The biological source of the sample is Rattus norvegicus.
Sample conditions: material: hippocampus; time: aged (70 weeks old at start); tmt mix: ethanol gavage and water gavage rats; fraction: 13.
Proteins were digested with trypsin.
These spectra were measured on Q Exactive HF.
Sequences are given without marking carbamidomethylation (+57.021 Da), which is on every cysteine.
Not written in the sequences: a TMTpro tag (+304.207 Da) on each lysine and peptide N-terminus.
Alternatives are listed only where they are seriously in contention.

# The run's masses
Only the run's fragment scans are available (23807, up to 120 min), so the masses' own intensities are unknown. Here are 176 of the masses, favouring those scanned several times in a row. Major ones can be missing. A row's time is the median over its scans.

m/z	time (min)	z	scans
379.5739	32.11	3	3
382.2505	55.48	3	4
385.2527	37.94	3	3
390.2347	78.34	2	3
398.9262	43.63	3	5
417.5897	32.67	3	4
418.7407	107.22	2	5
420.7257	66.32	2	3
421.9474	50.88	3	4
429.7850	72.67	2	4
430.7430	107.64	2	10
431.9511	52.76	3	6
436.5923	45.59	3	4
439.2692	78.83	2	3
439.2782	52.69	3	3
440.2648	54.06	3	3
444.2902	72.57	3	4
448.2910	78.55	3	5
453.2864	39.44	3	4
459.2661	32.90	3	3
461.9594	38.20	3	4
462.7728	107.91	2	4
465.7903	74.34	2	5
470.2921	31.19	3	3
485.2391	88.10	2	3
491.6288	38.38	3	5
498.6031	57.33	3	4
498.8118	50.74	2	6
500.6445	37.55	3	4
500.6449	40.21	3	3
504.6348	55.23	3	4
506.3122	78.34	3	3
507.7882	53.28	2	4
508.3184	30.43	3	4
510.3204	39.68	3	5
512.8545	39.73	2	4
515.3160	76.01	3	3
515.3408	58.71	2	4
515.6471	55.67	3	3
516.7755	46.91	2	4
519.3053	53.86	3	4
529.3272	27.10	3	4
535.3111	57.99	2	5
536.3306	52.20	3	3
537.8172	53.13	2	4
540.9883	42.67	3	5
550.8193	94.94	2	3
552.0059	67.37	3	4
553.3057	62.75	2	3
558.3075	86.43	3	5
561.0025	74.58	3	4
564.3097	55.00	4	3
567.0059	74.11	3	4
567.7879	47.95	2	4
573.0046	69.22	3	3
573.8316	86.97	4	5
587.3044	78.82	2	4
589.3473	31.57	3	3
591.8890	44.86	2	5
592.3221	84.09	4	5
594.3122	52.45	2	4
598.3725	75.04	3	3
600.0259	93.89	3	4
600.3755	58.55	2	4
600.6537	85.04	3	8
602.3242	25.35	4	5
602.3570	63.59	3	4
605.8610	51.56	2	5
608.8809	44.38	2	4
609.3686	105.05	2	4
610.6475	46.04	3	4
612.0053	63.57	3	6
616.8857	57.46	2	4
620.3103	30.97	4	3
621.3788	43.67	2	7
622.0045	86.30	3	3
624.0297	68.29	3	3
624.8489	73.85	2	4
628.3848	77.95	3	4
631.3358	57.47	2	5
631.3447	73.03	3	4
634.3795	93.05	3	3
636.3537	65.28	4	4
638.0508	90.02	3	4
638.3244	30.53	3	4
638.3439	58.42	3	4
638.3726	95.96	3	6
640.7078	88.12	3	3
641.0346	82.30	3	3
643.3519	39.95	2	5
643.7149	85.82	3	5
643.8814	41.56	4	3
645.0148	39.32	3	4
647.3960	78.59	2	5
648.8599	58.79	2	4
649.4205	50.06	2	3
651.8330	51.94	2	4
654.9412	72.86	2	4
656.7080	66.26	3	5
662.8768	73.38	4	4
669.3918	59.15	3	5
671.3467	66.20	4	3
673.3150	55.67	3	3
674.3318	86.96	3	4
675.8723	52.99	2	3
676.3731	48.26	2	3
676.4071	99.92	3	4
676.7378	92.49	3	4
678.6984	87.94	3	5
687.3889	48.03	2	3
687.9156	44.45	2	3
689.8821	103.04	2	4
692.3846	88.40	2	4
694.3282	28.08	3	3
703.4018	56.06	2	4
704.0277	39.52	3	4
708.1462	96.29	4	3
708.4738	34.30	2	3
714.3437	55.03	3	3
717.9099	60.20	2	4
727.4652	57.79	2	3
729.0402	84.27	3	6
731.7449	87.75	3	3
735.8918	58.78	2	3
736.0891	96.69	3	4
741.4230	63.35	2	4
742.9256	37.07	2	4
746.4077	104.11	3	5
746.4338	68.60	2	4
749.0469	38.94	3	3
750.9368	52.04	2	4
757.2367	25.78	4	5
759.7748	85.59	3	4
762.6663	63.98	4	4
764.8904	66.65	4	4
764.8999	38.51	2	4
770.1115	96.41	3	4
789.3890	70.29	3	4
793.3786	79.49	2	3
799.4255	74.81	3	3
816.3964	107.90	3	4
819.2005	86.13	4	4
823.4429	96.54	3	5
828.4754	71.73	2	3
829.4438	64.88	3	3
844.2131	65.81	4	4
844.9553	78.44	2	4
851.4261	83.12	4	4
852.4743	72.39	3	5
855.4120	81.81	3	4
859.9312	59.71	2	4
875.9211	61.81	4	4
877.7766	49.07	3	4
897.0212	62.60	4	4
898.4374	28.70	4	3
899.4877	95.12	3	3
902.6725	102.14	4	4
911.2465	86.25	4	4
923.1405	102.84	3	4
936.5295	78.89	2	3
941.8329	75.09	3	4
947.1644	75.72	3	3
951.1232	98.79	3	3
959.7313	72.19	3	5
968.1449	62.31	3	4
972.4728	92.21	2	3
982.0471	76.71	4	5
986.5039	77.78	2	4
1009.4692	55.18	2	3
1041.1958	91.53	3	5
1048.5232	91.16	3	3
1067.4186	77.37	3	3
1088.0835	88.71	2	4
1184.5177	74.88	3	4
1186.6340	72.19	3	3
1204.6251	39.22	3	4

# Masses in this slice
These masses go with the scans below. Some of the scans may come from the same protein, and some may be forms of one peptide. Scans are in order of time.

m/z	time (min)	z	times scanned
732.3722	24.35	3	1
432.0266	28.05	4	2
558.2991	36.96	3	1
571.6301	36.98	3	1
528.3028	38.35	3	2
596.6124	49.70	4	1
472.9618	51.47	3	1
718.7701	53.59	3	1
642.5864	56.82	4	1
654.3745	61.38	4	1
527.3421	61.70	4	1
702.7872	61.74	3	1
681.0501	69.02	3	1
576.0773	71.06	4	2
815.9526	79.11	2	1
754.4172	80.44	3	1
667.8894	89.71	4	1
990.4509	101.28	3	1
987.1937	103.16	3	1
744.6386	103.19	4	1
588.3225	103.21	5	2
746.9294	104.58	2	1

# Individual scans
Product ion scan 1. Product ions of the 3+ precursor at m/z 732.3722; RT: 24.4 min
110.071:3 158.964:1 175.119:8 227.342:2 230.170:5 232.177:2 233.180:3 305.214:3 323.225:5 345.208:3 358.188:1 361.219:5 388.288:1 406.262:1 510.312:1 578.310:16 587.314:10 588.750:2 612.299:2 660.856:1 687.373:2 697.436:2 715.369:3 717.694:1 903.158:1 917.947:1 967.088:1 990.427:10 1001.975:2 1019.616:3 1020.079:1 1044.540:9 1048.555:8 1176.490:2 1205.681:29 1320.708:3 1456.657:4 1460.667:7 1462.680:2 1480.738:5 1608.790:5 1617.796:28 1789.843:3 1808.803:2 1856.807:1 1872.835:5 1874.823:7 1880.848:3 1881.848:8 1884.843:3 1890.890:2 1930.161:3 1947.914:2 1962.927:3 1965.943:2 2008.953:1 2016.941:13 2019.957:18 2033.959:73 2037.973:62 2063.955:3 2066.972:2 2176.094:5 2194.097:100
Fragment annotation: 175.119 y1, 361.219 y3, 587.314 y5, 1019.616 y6, 510.312 y6^2, 1205.681 y8, 1320.708 y9, 660.856 y9^2, 1480.738 y10, 1617.796 y11, 1789.843 y13, 406.262 b1, 578.310 b3, 715.369 b4, 358.188 b4^2, 990.427 b6, 1176.490 b8, 588.750 b8^2, 1608.790 b9, 917.947 b11^2, 687.373 a4, 110.071 imm. H, 305.214 whole tag
Suggested sequence: TGDHCDGEKPESVR - near certain, 99%
From: ADAM metallopeptidase with thrombospondin type 1, motif 3 (Adamts3, D4AD55)

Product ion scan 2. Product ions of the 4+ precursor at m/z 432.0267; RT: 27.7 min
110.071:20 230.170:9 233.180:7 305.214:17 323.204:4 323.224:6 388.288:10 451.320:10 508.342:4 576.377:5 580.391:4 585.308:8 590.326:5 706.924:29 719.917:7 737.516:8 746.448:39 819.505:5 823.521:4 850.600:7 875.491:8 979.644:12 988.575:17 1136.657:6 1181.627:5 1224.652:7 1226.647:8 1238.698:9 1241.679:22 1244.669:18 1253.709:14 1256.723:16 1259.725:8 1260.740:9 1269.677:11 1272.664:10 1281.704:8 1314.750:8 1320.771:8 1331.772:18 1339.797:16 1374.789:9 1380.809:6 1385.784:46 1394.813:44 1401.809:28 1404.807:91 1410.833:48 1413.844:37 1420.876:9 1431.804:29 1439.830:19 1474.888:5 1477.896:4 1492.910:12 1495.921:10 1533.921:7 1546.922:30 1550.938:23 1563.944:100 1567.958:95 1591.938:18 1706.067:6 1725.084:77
Fragment annotation: 451.320 y1, 508.342 y2, 875.491 y5, 988.575 y6, 737.516 b1, 850.600 b2, 1725.084 precursor, 110.071 imm. H, 305.214 whole tag
Suggested sequence: KIHTEGK - toss-up, 50%
From: Zinc finger protein 458 (Zfp458, A0A8J8YQT5), if the peptide is right

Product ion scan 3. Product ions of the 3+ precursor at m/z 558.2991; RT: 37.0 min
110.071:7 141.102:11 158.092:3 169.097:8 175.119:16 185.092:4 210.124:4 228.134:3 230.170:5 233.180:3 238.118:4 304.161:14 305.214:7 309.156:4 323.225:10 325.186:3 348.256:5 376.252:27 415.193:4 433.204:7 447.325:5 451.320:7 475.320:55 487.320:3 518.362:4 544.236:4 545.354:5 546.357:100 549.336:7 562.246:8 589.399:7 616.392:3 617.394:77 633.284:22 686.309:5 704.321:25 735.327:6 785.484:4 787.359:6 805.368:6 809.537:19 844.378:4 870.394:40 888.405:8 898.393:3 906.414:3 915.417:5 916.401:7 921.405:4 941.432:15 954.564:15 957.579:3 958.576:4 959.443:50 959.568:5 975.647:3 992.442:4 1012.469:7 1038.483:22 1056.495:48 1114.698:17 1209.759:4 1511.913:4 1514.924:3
Fragment annotation: 175.119 y1, 304.161 y2, 433.204 y3, 562.246 y4, 633.284 y5, 704.321 y6, 805.368 y7, 888.405 y8, 959.443 y9, 1056.495 y10, 376.252 b1, 475.320 b2, 546.357 b3, 617.394 b4, 785.484 b6, 158.092 y1-NH3, 415.193 y3-H2O, 544.236 y4-H2O, 686.309 y6-H2O, 787.359 y7-H2O, 870.394 y8-H2O, 941.432 y9-H2O, 1038.483 y10-H2O, 348.256 a1, 447.325 a2, 518.362 a3, 589.399 a4, 141.102 int. AP-CO, 169.097 int. AP, 185.092 int. T(-18.01)T, 305.214 whole tag
Suggested sequence: AVAAPAT(-18.01)TAAEEER - likely, 80%; else AVAAPATT(-18.01)AAEEER - long shot, 10%
The fragments leave the site open.
From: Large neutral amino acids transporter small subunit 1 (Slc7a5, Q63016)

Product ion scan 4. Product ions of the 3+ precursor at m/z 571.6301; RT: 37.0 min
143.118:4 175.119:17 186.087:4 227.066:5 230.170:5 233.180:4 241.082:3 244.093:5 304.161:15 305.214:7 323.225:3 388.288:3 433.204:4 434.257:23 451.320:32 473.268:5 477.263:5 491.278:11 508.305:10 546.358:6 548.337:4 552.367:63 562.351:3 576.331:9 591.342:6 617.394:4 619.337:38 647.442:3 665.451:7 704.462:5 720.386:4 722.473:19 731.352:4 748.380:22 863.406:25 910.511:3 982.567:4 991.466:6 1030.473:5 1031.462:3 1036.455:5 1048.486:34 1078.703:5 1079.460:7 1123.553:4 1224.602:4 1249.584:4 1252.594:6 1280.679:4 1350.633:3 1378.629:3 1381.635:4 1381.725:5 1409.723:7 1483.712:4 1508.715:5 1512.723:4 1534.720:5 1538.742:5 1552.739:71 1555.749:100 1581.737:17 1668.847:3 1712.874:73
Fragment annotation: 175.119 y1, 304.161 y2, 433.204 y3, 546.358 b3, 617.394 b4, 1280.679 b11, 1409.723 b12, 1079.460 y10-NH3, 1381.725 a12, 1712.874 precursor, 305.214 whole tag
Suggested sequence: AVAAPATTAAEEER plus a sodium ion in place of a proton (+21.982 Da), site not determined - long shot, 30%
From: Large neutral amino acids transporter small subunit 1 (Slc7a5, Q63016), if the peptide is right

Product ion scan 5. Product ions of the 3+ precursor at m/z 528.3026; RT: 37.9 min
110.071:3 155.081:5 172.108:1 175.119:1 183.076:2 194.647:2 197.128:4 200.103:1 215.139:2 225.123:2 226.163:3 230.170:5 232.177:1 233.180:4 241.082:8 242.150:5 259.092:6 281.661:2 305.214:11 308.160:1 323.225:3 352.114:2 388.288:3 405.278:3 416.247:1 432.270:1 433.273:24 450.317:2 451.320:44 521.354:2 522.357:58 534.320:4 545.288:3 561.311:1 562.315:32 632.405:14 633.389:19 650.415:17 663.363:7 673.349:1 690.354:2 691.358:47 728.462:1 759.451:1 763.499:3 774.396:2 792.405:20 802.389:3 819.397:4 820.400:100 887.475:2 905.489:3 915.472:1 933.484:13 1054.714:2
Fragment annotation: 451.320 y1, 226.163 y1^2, 522.357 y2, 650.415 y3, 763.499 y4, 433.273 b1, 562.315 b2, 691.358 b3, 820.400 b4, 933.484 b5, 632.405 y3-H2O, 633.389 y3-NH3, 545.288 b2-NH3, 673.349 b3-H2O, 802.389 b4-H2O, 915.472 b5-H2O, 405.278 a1, 534.320 a2, 663.363 a3, 792.405 a4, 905.489 a5, 172.108 int. QA-CO, 200.103 int. QA, 241.082 int. EE-H2O, 242.150 int. LQ, 259.092 int. EE, 305.214 whole tag
Suggested sequence: QEEELQAK - near certain, 99%
From: Myosin-10 (Myh10, Q9JLT0)

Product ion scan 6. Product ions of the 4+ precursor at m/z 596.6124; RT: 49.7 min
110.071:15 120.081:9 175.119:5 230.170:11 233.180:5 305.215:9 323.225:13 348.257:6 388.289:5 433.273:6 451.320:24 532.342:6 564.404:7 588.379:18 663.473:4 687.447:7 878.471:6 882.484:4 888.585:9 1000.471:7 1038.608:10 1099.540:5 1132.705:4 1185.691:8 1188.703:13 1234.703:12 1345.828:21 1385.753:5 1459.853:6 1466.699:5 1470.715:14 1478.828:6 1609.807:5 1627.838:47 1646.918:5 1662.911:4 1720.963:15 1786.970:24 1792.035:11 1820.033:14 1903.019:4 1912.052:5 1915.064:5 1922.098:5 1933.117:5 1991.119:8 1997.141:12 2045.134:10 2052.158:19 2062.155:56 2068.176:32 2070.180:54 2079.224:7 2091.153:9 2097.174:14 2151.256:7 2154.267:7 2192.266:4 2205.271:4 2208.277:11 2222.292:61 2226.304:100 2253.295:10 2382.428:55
Fragment annotation: 451.320 y1, 564.404 y2, 663.473 y3, 888.585 y5, 1132.705 y7, 1345.828 y9, 1646.918 y12, 1038.608 b4, 1720.963 b10, 1820.033 b11, 1933.117 b12, 1234.703 b6-NH3, 1478.828 b8-NH3, 1792.035 a11, 120.081 imm. F, 305.215 whole tag
Suggested sequence: KADDGRPFPQVIK - near certain, 99%
From: Fructose-bisphosphate aldolase A (Aldoa, P05065)

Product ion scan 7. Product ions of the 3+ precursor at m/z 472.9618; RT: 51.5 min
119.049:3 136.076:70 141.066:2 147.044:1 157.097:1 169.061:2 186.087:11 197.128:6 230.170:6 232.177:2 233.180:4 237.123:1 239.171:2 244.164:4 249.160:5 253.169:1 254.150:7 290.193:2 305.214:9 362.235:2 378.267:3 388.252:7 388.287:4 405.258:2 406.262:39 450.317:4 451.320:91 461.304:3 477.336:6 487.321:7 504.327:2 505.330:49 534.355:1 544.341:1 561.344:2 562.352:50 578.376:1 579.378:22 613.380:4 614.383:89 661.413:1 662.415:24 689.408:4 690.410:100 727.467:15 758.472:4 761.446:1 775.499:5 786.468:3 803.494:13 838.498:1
Fragment annotation: 451.320 y1, 614.383 y2, 727.467 y3, 406.262 b1, 505.330 b2, 562.352 b3, 690.410 b4, 803.494 b5, 838.498 y4-NH3, 487.321 b2-H2O, 544.341 b3-H2O, 786.468 b5-NH3, 378.267 a1, 477.336 a2, 534.355 a3, 662.415 a4, 775.499 a5, 157.097 int. VG, 186.087 int. GQ, 136.076 imm. Y, 305.214 whole tag
Suggested sequence: TVGQLYK - near certain, 99%
From: a variant or close relative of Myosin-10 (Myh10, Q9JLT0)

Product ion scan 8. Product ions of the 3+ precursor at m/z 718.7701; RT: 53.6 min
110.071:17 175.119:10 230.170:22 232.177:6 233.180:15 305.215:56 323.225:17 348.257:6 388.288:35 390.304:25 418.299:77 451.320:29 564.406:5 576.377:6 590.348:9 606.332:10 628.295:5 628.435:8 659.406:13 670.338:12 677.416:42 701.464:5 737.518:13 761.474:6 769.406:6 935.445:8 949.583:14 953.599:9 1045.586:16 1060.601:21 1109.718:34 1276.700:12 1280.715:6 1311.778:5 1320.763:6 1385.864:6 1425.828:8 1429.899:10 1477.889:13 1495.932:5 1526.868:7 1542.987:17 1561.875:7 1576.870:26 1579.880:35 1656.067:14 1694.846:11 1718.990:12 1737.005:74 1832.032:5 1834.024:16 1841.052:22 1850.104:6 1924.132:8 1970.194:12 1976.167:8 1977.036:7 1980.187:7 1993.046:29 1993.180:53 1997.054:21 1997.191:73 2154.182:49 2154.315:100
Fragment annotation: 451.320 y1, 677.416 y3, 1109.718 y4, 1311.778 y6, 1425.828 y7, 1526.868 y8, 1737.005 y10, 418.299 b1, 628.435 b3, 1045.586 b7, 1477.889 b8, 659.406 y3-H2O, 1718.990 y10-H2O, 390.304 a1, 628.295 int. PLTNSD, 305.215 whole tag
Suggested sequence: LPLTNSDKPEK - near certain, 99%
From: Cyclin T2 (Ccnt2, D3ZGL6)

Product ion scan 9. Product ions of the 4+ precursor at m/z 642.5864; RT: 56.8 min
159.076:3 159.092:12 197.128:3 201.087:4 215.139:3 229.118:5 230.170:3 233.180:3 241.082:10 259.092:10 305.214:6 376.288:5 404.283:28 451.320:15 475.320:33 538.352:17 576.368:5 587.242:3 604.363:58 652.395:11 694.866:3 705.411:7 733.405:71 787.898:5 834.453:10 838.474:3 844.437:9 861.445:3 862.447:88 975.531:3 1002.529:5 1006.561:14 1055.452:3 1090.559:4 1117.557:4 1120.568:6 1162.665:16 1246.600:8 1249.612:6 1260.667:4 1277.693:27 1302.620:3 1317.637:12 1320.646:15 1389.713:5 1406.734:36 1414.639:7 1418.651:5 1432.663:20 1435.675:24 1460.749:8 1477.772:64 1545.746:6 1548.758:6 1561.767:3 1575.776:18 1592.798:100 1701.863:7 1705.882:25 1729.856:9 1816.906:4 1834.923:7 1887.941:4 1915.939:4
Fragment annotation: 451.320 y1, 538.352 y2, 652.395 y3, 838.474 y4, 1006.561 y6, 1162.665 y7, 1277.693 y8, 1406.734 y9, 1477.772 y10, 1592.798 y11, 1705.882 y12, 1834.923 y13, 404.283 b1, 475.320 b2, 604.363 b3, 733.405 b4, 862.447 b5, 975.531 b6, 1090.559 b7, 1561.767 b11, 1729.856 b13, 1915.939 b14, 1260.667 y8-NH3, 1389.713 y9-NH3, 694.866 y9-H2O^2, 1460.749 y10-NH3, 1575.776 y11-NH3, 787.898 y11-H2O^2, 1816.906 y13-H2O, 844.437 b5-H2O, 376.288 a1, 576.368 a3, 705.411 a4, 834.453 a5, 1701.863 a13, 1887.941 a14, 201.087 int. AE, 229.118 int. LD, 241.082 int. EE-H2O, 259.092 int. EE, 159.092 imm. W, 305.214 whole tag
Suggested sequence: VAEEELDAEDRPAWNSK - near certain, 99%
From: Sodium-dependent neutral amino acid transporter SLC6A17 (Slc6a17, P31662)

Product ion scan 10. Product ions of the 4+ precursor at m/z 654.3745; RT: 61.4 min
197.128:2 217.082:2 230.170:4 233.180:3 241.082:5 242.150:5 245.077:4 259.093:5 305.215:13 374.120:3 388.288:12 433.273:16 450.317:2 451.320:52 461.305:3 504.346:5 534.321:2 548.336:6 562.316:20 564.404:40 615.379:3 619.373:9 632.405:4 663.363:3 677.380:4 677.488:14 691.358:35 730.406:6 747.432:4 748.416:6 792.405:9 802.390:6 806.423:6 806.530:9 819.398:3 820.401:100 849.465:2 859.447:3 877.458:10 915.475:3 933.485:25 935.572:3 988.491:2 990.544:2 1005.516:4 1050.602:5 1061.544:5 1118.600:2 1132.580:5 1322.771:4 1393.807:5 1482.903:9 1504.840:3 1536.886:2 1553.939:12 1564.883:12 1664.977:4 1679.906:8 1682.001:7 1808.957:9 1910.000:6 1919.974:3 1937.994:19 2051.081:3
Relative to scan 5, this peptide measures about 1031.58 Da heavier. The peaks in common include scan 5's b1, b2, b3, b4, b5 and y1. Shifted by that mass: scan 5's y2 to 1553.939 (y8 here), y3 to 1682.001 (y9 here).
Fragment annotation: 451.320 y1, 564.404 y2, 677.488 y3, 806.530 y4, 935.572 y5, 1050.602 y6, 1482.903 y7, 1553.939 y8, 1682.001 y9, 433.273 b1, 562.316 b2, 691.358 b3, 820.401 b4, 933.485 b5, 1061.544 b6, 1132.580 b7, 1564.883 b8, 1679.906 b9, 1808.957 b10, 1937.994 b11, 2051.081 b12, 1664.977 y9-NH3, 802.390 b4-H2O, 915.475 b5-H2O, 1919.974 b11-H2O, 534.321 a2, 663.363 a3, 792.405 a4, 1536.886 a8, 1910.000 a11, 217.082 int. DE-CO, 241.082 int. EE-H2O, 242.150 int. LQ, 245.077 int. DE, 259.093 int. EE, 374.120 int. DEE, 504.346 int. AK, 548.336 int. KD, 619.373 int. AKD, 632.405 int. QAK, 677.380 int. KDE, 747.432 int. QAKD, 748.416 int. AKDE, 806.423 int. KDEE, 305.215 whole tag
Suggested sequence: QEEELQAKDEELLK - near certain, 99%
From: Myosin-10 (Myh10, Q9JLT0)

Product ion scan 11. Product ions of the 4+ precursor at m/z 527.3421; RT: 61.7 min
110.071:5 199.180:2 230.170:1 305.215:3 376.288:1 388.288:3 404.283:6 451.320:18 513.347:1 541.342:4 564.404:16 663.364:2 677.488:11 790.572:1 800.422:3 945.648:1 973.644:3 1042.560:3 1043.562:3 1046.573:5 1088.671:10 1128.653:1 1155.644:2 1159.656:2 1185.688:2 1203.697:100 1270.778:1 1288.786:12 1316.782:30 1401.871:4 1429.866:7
Fragment annotation: 451.320 y1, 564.404 y2, 677.488 y3, 790.572 y4, 404.283 b1, 541.342 b2, 973.644 b3, 1088.671 b4, 1203.697 b5, 1316.782 b6, 1429.866 b7, 1185.688 b5-H2O, 376.288 a1, 513.347 a2, 945.648 a3, 1288.786 a6, 1401.871 a7, 663.364 int. KDD, 800.422 int. HKDD, 110.071 imm. H, 305.215 whole tag
Suggested sequence: VHKDDLILLK - near certain, 99%
From: Syntaxin-17 (Stx17, Q9Z158)

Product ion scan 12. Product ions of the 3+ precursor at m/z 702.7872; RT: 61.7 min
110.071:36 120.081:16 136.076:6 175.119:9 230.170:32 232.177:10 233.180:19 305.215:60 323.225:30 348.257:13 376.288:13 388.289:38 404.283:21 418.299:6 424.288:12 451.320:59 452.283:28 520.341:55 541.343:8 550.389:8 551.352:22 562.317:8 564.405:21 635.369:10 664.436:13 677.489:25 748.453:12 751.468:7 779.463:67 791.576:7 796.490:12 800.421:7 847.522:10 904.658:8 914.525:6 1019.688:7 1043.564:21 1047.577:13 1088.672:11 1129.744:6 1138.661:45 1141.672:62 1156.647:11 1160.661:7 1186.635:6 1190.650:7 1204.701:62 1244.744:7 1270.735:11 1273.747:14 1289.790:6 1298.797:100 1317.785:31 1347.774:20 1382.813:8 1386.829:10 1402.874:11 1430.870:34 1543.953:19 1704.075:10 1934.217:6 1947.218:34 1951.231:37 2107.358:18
Same neutral mass as scan 11, in a different charge state and at about the same time. The peaks in common include that scan's b1, b2, b4, y1, y2 and y3.
Fragment annotation: 451.320 y1, 564.405 y2, 677.489 y3, 404.283 b1, 541.343 b2, 1088.672 b4, 376.288 a1, 800.421 int. HKDD, 110.071 imm. H, 305.215 whole tag
Suggested sequence: VHKDDLILLK - near certain, 99%
From: Syntaxin-17 (Stx17, Q9Z158)

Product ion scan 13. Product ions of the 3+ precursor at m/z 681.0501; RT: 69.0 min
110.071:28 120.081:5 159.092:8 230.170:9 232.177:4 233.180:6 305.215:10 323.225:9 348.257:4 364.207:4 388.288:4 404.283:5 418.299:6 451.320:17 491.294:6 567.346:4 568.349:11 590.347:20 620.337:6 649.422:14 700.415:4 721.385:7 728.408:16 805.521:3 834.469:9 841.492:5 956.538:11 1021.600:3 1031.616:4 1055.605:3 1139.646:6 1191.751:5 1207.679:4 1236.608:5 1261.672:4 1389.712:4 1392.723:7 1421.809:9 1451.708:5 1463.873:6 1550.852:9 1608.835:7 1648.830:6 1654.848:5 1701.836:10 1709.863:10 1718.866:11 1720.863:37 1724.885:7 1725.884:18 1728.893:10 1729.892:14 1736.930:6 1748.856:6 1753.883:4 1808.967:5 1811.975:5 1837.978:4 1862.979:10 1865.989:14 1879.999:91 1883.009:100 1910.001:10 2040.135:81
Fragment annotation: 451.320 y1, 649.422 y3, 805.521 y4, 1021.600 y6, 1207.679 y7, 1421.809 y9, 1550.852 y10, 491.294 b1, 620.337 b2, 721.385 b3, 834.469 b4, 1392.723 b8, 159.092 imm. W, 305.215 whole tag
Suggested sequence: WETLWSERPTK - very likely, 90%
From: F-box/LRR-repeat protein 4 (Fbxl4, F7FMX3)

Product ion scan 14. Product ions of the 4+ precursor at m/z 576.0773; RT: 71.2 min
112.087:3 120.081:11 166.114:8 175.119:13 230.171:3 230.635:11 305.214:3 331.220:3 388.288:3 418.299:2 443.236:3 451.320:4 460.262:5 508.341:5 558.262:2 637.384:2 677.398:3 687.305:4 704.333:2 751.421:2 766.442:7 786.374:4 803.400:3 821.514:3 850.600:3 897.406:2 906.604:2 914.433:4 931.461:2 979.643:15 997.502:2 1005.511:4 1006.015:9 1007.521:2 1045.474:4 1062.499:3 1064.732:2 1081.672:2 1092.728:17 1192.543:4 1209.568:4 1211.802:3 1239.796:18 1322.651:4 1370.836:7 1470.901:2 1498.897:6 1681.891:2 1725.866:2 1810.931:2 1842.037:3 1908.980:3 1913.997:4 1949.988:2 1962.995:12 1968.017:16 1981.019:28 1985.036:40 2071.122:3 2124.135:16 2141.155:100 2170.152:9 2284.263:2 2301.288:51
Fragment annotation: 175.119 y1, 331.220 y2, 166.114 y2^2, 460.262 y3, 230.635 y3^2, 704.333 y5, 803.400 y6, 931.461 y7, 1062.499 y8, 1209.568 y9, 1322.651 y10, 418.299 b1, 850.600 b2, 979.643 b3, 1092.728 b4, 1239.796 b5, 1370.836 b6, 1498.897 b7, 1842.037 b10, 443.236 y3-NH3, 558.262 y4-NH3, 687.305 y5-NH3, 786.374 y6-NH3, 914.433 y7-NH3, 1045.474 y8-NH3, 1192.543 y9-NH3, 1064.732 a4, 1211.802 a5, 1470.901 a7, 2301.288 precursor, 112.087 imm. R-NH3, 120.081 imm. F, 305.214 whole tag
Suggested sequence: LKEIFMQVEDERR - near certain, 99%
From: Myosin-10 (Myh10, Q9JLT0)

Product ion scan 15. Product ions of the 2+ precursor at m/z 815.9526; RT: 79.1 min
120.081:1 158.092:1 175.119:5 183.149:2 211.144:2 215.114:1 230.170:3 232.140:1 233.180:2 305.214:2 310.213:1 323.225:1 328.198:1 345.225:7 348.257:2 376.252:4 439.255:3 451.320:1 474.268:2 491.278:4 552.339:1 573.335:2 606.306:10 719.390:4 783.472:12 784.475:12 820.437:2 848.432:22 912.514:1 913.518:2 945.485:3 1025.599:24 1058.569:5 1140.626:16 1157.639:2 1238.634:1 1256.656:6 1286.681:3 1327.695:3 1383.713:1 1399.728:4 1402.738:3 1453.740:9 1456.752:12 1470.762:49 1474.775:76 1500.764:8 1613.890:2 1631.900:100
Fragment annotation: 175.119 y1, 232.140 y2, 345.225 y3, 474.268 y4, 573.335 y5, 783.472 y7, 912.514 y8, 1025.599 y9, 1140.626 y10, 376.252 b1, 491.278 b2, 606.306 b3, 719.390 b4, 848.432 b5, 945.485 b6, 1058.569 b7, 1157.639 b8, 1286.681 b9, 158.092 y1-NH3, 215.114 y2-NH3, 328.198 y3-NH3, 1238.634 y11-NH3, 348.257 a1, 820.437 a5, 310.213 int. PIV, 439.255 int. EPIV, 552.339 int. PIVEL, 305.214 whole tag
Suggested sequence: ADDLEPIVELGR - near certain, 99%
From: mitogen-activated protein kinase kinase (Map2k6, A0ABK0M3C5)

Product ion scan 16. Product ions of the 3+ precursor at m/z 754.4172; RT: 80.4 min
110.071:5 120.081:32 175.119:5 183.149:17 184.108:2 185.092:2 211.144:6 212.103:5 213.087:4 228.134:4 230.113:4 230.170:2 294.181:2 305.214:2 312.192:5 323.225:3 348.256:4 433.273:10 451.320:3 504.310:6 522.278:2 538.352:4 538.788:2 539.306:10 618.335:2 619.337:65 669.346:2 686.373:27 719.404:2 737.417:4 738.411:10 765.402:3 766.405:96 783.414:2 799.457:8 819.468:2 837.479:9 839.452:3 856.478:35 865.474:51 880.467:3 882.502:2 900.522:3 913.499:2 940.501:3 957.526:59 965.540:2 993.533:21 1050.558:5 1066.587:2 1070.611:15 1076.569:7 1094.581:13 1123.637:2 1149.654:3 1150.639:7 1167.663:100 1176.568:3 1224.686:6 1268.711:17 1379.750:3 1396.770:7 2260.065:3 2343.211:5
Fragment annotation: 175.119 y1, 539.306 y5, 686.373 y6, 799.457 y7, 856.478 y8, 957.526 y9, 1070.611 y10, 1167.663 y11, 1268.711 y12, 1396.770 y13, 433.273 b1, 504.310 b2, 619.337 b3, 766.405 b4, 865.474 b5, 993.533 b6, 1094.581 b7, 522.278 y5-NH3, 669.346 y6-NH3, 839.452 y8-NH3, 940.501 y9-NH3, 1149.654 y11-H2O, 1150.639 y11-NH3, 1379.750 y13-NH3, 1076.569 b7-H2O, 738.411 a4, 837.479 a5, 965.540 a6, 1066.587 a7, 183.149 int. PI-CO, 211.144 int. PI, 212.103 int. QT-H2O, 228.134 int. VQ, 230.113 int. QT, 294.181 int. TPI-H2O, 312.192 int. TPI, 110.071 imm. H, 120.081 imm. F, 305.214 whole tag
Suggested sequence: QADFVQTPITGIFGGHIR - near certain, 99%
From: Ubiquitin carboxyl-terminal hydrolase 10 (Usp10, Q3KR59)

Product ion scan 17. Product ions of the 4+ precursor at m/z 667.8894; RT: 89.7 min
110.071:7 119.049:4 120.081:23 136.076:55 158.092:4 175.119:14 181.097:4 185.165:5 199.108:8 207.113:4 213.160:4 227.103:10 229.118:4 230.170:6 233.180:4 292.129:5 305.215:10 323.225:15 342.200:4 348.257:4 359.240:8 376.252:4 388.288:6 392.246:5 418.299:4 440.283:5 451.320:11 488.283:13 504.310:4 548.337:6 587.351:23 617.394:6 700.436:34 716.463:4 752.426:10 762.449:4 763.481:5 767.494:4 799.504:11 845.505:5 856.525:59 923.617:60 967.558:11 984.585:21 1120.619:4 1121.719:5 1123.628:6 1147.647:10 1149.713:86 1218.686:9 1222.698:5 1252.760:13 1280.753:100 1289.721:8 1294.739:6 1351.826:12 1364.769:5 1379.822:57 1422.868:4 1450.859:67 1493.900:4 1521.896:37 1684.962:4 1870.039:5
Fragment annotation: 175.119 y1, 359.240 y3, 488.283 y4, 587.351 y5, 700.436 y6, 799.504 y7, 856.525 y8, 984.585 y9, 1147.647 y10, 1218.686 y11, 1289.721 y12, 392.246 b1, 923.617 b3, 1149.713 b5, 1280.753 b6, 1379.822 b7, 1450.859 b8, 1521.896 b9, 1684.962 b10, 1870.039 b12, 158.092 y1-NH3, 967.558 y9-NH3, 1121.719 a5, 1252.760 a6, 1351.826 a7, 1422.868 a8, 1493.900 a9, 185.165 int. VL-CO, 199.108 int. PE-CO, 213.160 int. VL, 227.103 int. PE, 229.118 int. VE, 292.129 int. YQ, 342.200 int. LVE, 136.076 imm. Y, 305.215 whole tag
Suggested sequence: SVKPEMVAAYQGVLVELAR - near certain, 99%
From: Neurochondrin (Ncdn, O35095)

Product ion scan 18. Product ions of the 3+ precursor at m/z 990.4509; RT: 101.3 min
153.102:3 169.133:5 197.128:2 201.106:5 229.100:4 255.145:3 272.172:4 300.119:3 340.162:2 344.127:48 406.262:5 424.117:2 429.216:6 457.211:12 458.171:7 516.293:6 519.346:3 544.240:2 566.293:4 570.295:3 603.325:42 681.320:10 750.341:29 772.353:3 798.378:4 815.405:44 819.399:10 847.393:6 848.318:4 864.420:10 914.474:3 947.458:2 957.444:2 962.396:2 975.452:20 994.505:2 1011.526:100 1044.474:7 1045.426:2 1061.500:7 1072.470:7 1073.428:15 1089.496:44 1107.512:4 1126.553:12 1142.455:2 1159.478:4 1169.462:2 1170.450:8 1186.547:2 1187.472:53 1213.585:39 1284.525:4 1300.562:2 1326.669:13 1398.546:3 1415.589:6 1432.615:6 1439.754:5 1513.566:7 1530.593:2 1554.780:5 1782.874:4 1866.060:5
Fragment annotation: 272.172 y2, 516.293 y4, 603.325 y5, 815.405 y7, 914.474 y8, 1011.526 y9, 1126.553 y10, 1213.585 y11, 1326.669 y12, 1439.754 y13, 1554.780 y14, 1782.874 y16, 406.262 b1, 566.293 b2, 681.320 b3, 848.318 b4, 1073.428 b6, 1187.472 b7, 1284.525 b8, 1530.593 b10, 255.145 y2-NH3, 798.378 y7-NH3, 994.505 y9-NH3, 750.341 b4-H3PO4, 847.393 b5-H3PO4, 975.452 b6-H3PO4, 1089.496 b7-H3PO4, 1169.462 b7-H2O, 1170.450 b7-NH3, 1186.547 b8-H3PO4, 1398.546 b9-NH3, 1432.615 b10-H3PO4, 1513.566 b10-NH3, 1159.478 a7, 169.133 int. PV-CO, 197.128 int. PV, 201.106 int. PM-CO, 229.100 int. PM, 300.119 int. SDP, 340.162 int. PQN, 344.127 int. PMD, 429.216 int. SPFP, 457.211 int. PMDL, 458.171 int. NPMD, 544.240 int. PDSPF, 570.295 int. PMDLI
Suggested sequence: TCDS(+79.97)PQNPMDLISDPVPDSPFPR - near certain, 99%
From: Ubiquitin carboxyl-terminal hydrolase 10 (Usp10, Q3KR59)

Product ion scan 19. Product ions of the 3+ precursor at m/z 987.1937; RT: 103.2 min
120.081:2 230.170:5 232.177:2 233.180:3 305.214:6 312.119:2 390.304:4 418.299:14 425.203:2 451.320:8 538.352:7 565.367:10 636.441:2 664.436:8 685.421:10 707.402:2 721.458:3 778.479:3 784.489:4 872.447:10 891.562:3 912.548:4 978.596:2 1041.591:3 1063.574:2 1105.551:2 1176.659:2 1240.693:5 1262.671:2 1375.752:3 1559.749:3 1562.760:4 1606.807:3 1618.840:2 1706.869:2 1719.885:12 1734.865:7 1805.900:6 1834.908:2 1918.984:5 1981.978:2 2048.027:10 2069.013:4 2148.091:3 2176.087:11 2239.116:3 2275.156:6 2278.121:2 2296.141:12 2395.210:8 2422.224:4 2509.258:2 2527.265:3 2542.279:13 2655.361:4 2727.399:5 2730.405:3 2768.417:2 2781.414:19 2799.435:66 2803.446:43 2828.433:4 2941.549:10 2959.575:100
Fragment annotation: 451.320 y1, 538.352 y2, 685.421 y3, 784.489 y4, 912.548 y5, 1041.591 y6, 1618.840 y11, 1719.885 y12, 1834.908 y13, 1981.978 y14, 2069.013 y15, 2239.116 y17, 2296.141 y18, 2395.210 y19, 2542.279 y20, 418.299 b1, 565.367 b2, 664.436 b3, 721.458 b4, 778.479 b5, 891.562 b6, 978.596 b7, 1240.693 b9, 1606.807 b12, 1734.865 b13, 1805.900 b14, 1918.984 b15, 2048.027 b16, 2176.087 b17, 2275.156 b18, 2422.224 b19, 2509.258 b20, 2278.121 y18-H2O, 390.304 a1, 636.441 a3, 1706.869 a13, 2148.091 a17, 2959.575 precursor, 120.081 imm. F, 305.214 whole tag
Suggested sequence: LFVGGLSFDTNEQALEQVFSK with a sodium ion in place of a proton (+21.982 Da); the site is not settled - very likely, 90%
From: Cold-inducible RNA-binding protein (Cirbp, P60825)

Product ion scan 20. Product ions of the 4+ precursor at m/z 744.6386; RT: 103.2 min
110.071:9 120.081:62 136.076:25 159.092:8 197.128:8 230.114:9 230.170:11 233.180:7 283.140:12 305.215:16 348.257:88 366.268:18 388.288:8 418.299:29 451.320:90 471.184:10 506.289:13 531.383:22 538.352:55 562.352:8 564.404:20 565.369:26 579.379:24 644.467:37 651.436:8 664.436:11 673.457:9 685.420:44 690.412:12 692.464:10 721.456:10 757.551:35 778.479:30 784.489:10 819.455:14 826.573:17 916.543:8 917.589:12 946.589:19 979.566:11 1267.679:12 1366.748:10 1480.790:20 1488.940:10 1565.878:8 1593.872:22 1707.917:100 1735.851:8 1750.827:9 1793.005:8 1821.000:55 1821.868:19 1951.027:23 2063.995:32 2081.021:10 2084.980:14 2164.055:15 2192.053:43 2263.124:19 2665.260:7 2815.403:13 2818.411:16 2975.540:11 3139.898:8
Relative to scan 19, this peptide measures about 15.97 Da heavier. Shared peaks include scan 19's b2, b3, b4, b5, y1, y2, y3 and y4. Shifted by that mass: that scan's b13 to 1750.827, b14 to 1821.868, b16 to 2063.995, b17 to 2192.053, y12 to 1735.851.
Fragment annotation: 451.320 y1, 538.352 y2, 685.420 y3, 784.489 y4, 1735.851 y12, 2084.980 y15, 418.299 b1, 565.369 b2, 664.436 b3, 721.456 b4, 778.479 b5, 1750.827 b13, 1821.868 b14, 2063.995 b16, 2192.053 b17, 2164.055 a17, 2975.540 precursor, 120.081 imm. F, 305.215 whole tag
Suggested sequence: LFVGGLSFDTNEQALEQVFSK, carrying a calcium ion in place of two protons (+37.947 Da) at an undetermined site - very likely, 90%
From: Cold-inducible RNA-binding protein (Cirbp, P60825)

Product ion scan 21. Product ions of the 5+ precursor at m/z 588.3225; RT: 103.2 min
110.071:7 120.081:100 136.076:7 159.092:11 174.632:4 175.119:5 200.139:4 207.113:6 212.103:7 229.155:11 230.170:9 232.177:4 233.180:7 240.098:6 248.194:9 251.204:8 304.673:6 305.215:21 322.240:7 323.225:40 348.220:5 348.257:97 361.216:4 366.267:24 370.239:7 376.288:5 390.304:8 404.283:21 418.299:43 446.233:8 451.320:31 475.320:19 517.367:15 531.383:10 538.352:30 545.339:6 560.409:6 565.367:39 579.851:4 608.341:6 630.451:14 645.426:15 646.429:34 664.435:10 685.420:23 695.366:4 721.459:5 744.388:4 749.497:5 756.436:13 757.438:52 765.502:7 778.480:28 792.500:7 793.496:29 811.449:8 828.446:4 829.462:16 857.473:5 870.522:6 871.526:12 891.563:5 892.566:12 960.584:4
Against scan 19, the neutral mass is about 21.98 Da lighter. Shared peaks include that scan's b2, b3, b4, b5, b6, y1, y2 and y3.
Fragment annotation: 451.320 y1, 538.352 y2, 685.420 y3, 418.299 b1, 565.367 b2, 664.435 b3, 721.459 b4, 778.480 b5, 891.563 b6, 646.429 b3-H2O, 960.584 b7-H2O, 390.304 a1, 120.081 imm. F, 305.215 whole tag
Suggested sequence: LFVGGLSFDTNEQALEQVFSK - very likely, 90%
From: Cold-inducible RNA-binding protein (Cirbp, P60825)

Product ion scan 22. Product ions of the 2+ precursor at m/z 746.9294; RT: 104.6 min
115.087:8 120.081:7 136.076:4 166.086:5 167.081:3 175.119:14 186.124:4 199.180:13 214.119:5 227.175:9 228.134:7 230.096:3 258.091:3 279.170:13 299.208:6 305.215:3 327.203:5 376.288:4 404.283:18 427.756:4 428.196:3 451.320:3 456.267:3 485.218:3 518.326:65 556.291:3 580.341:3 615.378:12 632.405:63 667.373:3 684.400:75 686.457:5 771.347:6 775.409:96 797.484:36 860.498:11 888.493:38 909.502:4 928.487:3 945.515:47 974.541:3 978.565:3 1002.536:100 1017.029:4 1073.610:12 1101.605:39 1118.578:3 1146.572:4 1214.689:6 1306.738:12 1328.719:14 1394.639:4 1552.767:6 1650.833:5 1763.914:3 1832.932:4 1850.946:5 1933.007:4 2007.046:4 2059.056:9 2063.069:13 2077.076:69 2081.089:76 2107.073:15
Fragment annotation: 166.086 y1, 279.170 y2, 404.283 b1, 518.326 b2, 615.378 b3, 775.409 b4, 888.493 b5, 945.515 b6, 1002.536 b7, 1101.605 b8, 1214.689 b9, 928.487 b6-NH3, 376.288 a1, 860.498 a5, 974.541 a7, 1073.610 a8, 199.180 int. IL-CO, 214.119 int. GGV, 227.175 int. IL, 228.134 int. IGG, 230.096 int. PC-CO, 258.091 int. PC, 327.203 int. IGGV, 428.196 int. PCIG, 485.218 int. NPCI, 120.081 imm. F, 305.215 whole tag
Suggested sequence: VNPCIGGVILF - near certain, 99%
From: Fructose-bisphosphate aldolase A (Aldoa, P05065)

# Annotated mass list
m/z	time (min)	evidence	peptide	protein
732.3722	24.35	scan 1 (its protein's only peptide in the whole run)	TGDHCDGEKPESVR	Adamts3 (rests on one peptide)
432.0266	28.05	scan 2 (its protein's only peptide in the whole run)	KIHTEGK (only a guess)	Zfp458, if the peptide is right (rests on one peptide)
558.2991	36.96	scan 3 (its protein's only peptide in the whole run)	AVAAPAT(-18.01)TAAEEER (site uncertain)	Slc7a5 (rests on one peptide)
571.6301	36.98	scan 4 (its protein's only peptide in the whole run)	AVAAPATTAAEEER, carrying a sodium ion in place of a proton (+21.982 Da) at an undetermined site (only a guess)	Slc7a5, if the peptide is right (rests on one peptide)
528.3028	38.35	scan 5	QEEELQAK	Myh10
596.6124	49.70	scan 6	KADDGRPFPQVIK	Aldoa
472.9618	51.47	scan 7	TVGQLYK	a variant or close relative of Myh10
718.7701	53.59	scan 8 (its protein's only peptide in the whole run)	LPLTNSDKPEK	Ccnt2 (rests on one peptide)
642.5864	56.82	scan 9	VAEEELDAEDRPAWNSK	Slc6a17
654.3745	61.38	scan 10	QEEELQAKDEELLK	Myh10
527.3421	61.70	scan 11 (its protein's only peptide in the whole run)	VHKDDLILLK	Stx17 (rests on one peptide)
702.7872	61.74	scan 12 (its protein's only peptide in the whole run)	VHKDDLILLK	Stx17 (rests on one peptide)
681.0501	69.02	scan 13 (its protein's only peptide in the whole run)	WETLWSERPTK	Fbxl4 (rests on one peptide)
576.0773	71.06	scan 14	LKEIFMQVEDERR	Myh10
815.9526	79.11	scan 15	ADDLEPIVELGR	Map2k6
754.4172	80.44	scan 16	QADFVQTPITGIFGGHIR	Usp10
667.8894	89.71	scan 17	SVKPEMVAAYQGVLVELAR	Ncdn
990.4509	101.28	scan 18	TCDS(+79.97)PQNPMDLISDPVPDSPFPR	Usp10
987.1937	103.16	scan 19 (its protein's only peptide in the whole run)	LFVGGLSFDTNEQALEQVFSK with a sodium ion in place of a proton (+21.982 Da); the site is not settled	Cirbp (rests on one peptide)
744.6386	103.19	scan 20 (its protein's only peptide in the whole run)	LFVGGLSFDTNEQALEQVFSK, carrying a calcium ion in place of two protons (+37.947 Da) at an undetermined site	Cirbp (rests on one peptide)
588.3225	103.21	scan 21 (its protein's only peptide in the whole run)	LFVGGLSFDTNEQALEQVFSK	Cirbp (rests on one peptide)
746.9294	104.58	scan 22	VNPCIGGVILF	Aldoa

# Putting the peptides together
- Scans 5, 7, 10 and 14: 4 peptides of Myosin-10 (Myh10, Q9JLT0) or of its close relatives.
- Scans 6 and 22: 2 peptides of Fructose-bisphosphate aldolase A (Aldoa, P05065). These scans cover residues 70-80 and 87-99 of its 364 residues.
- Scans 16 and 18: 2 peptides of Ubiquitin carboxyl-terminal hydrolase 10 (Usp10, Q3KR59). These scans cover residues 206-228 and 590-607 of its 794 residues.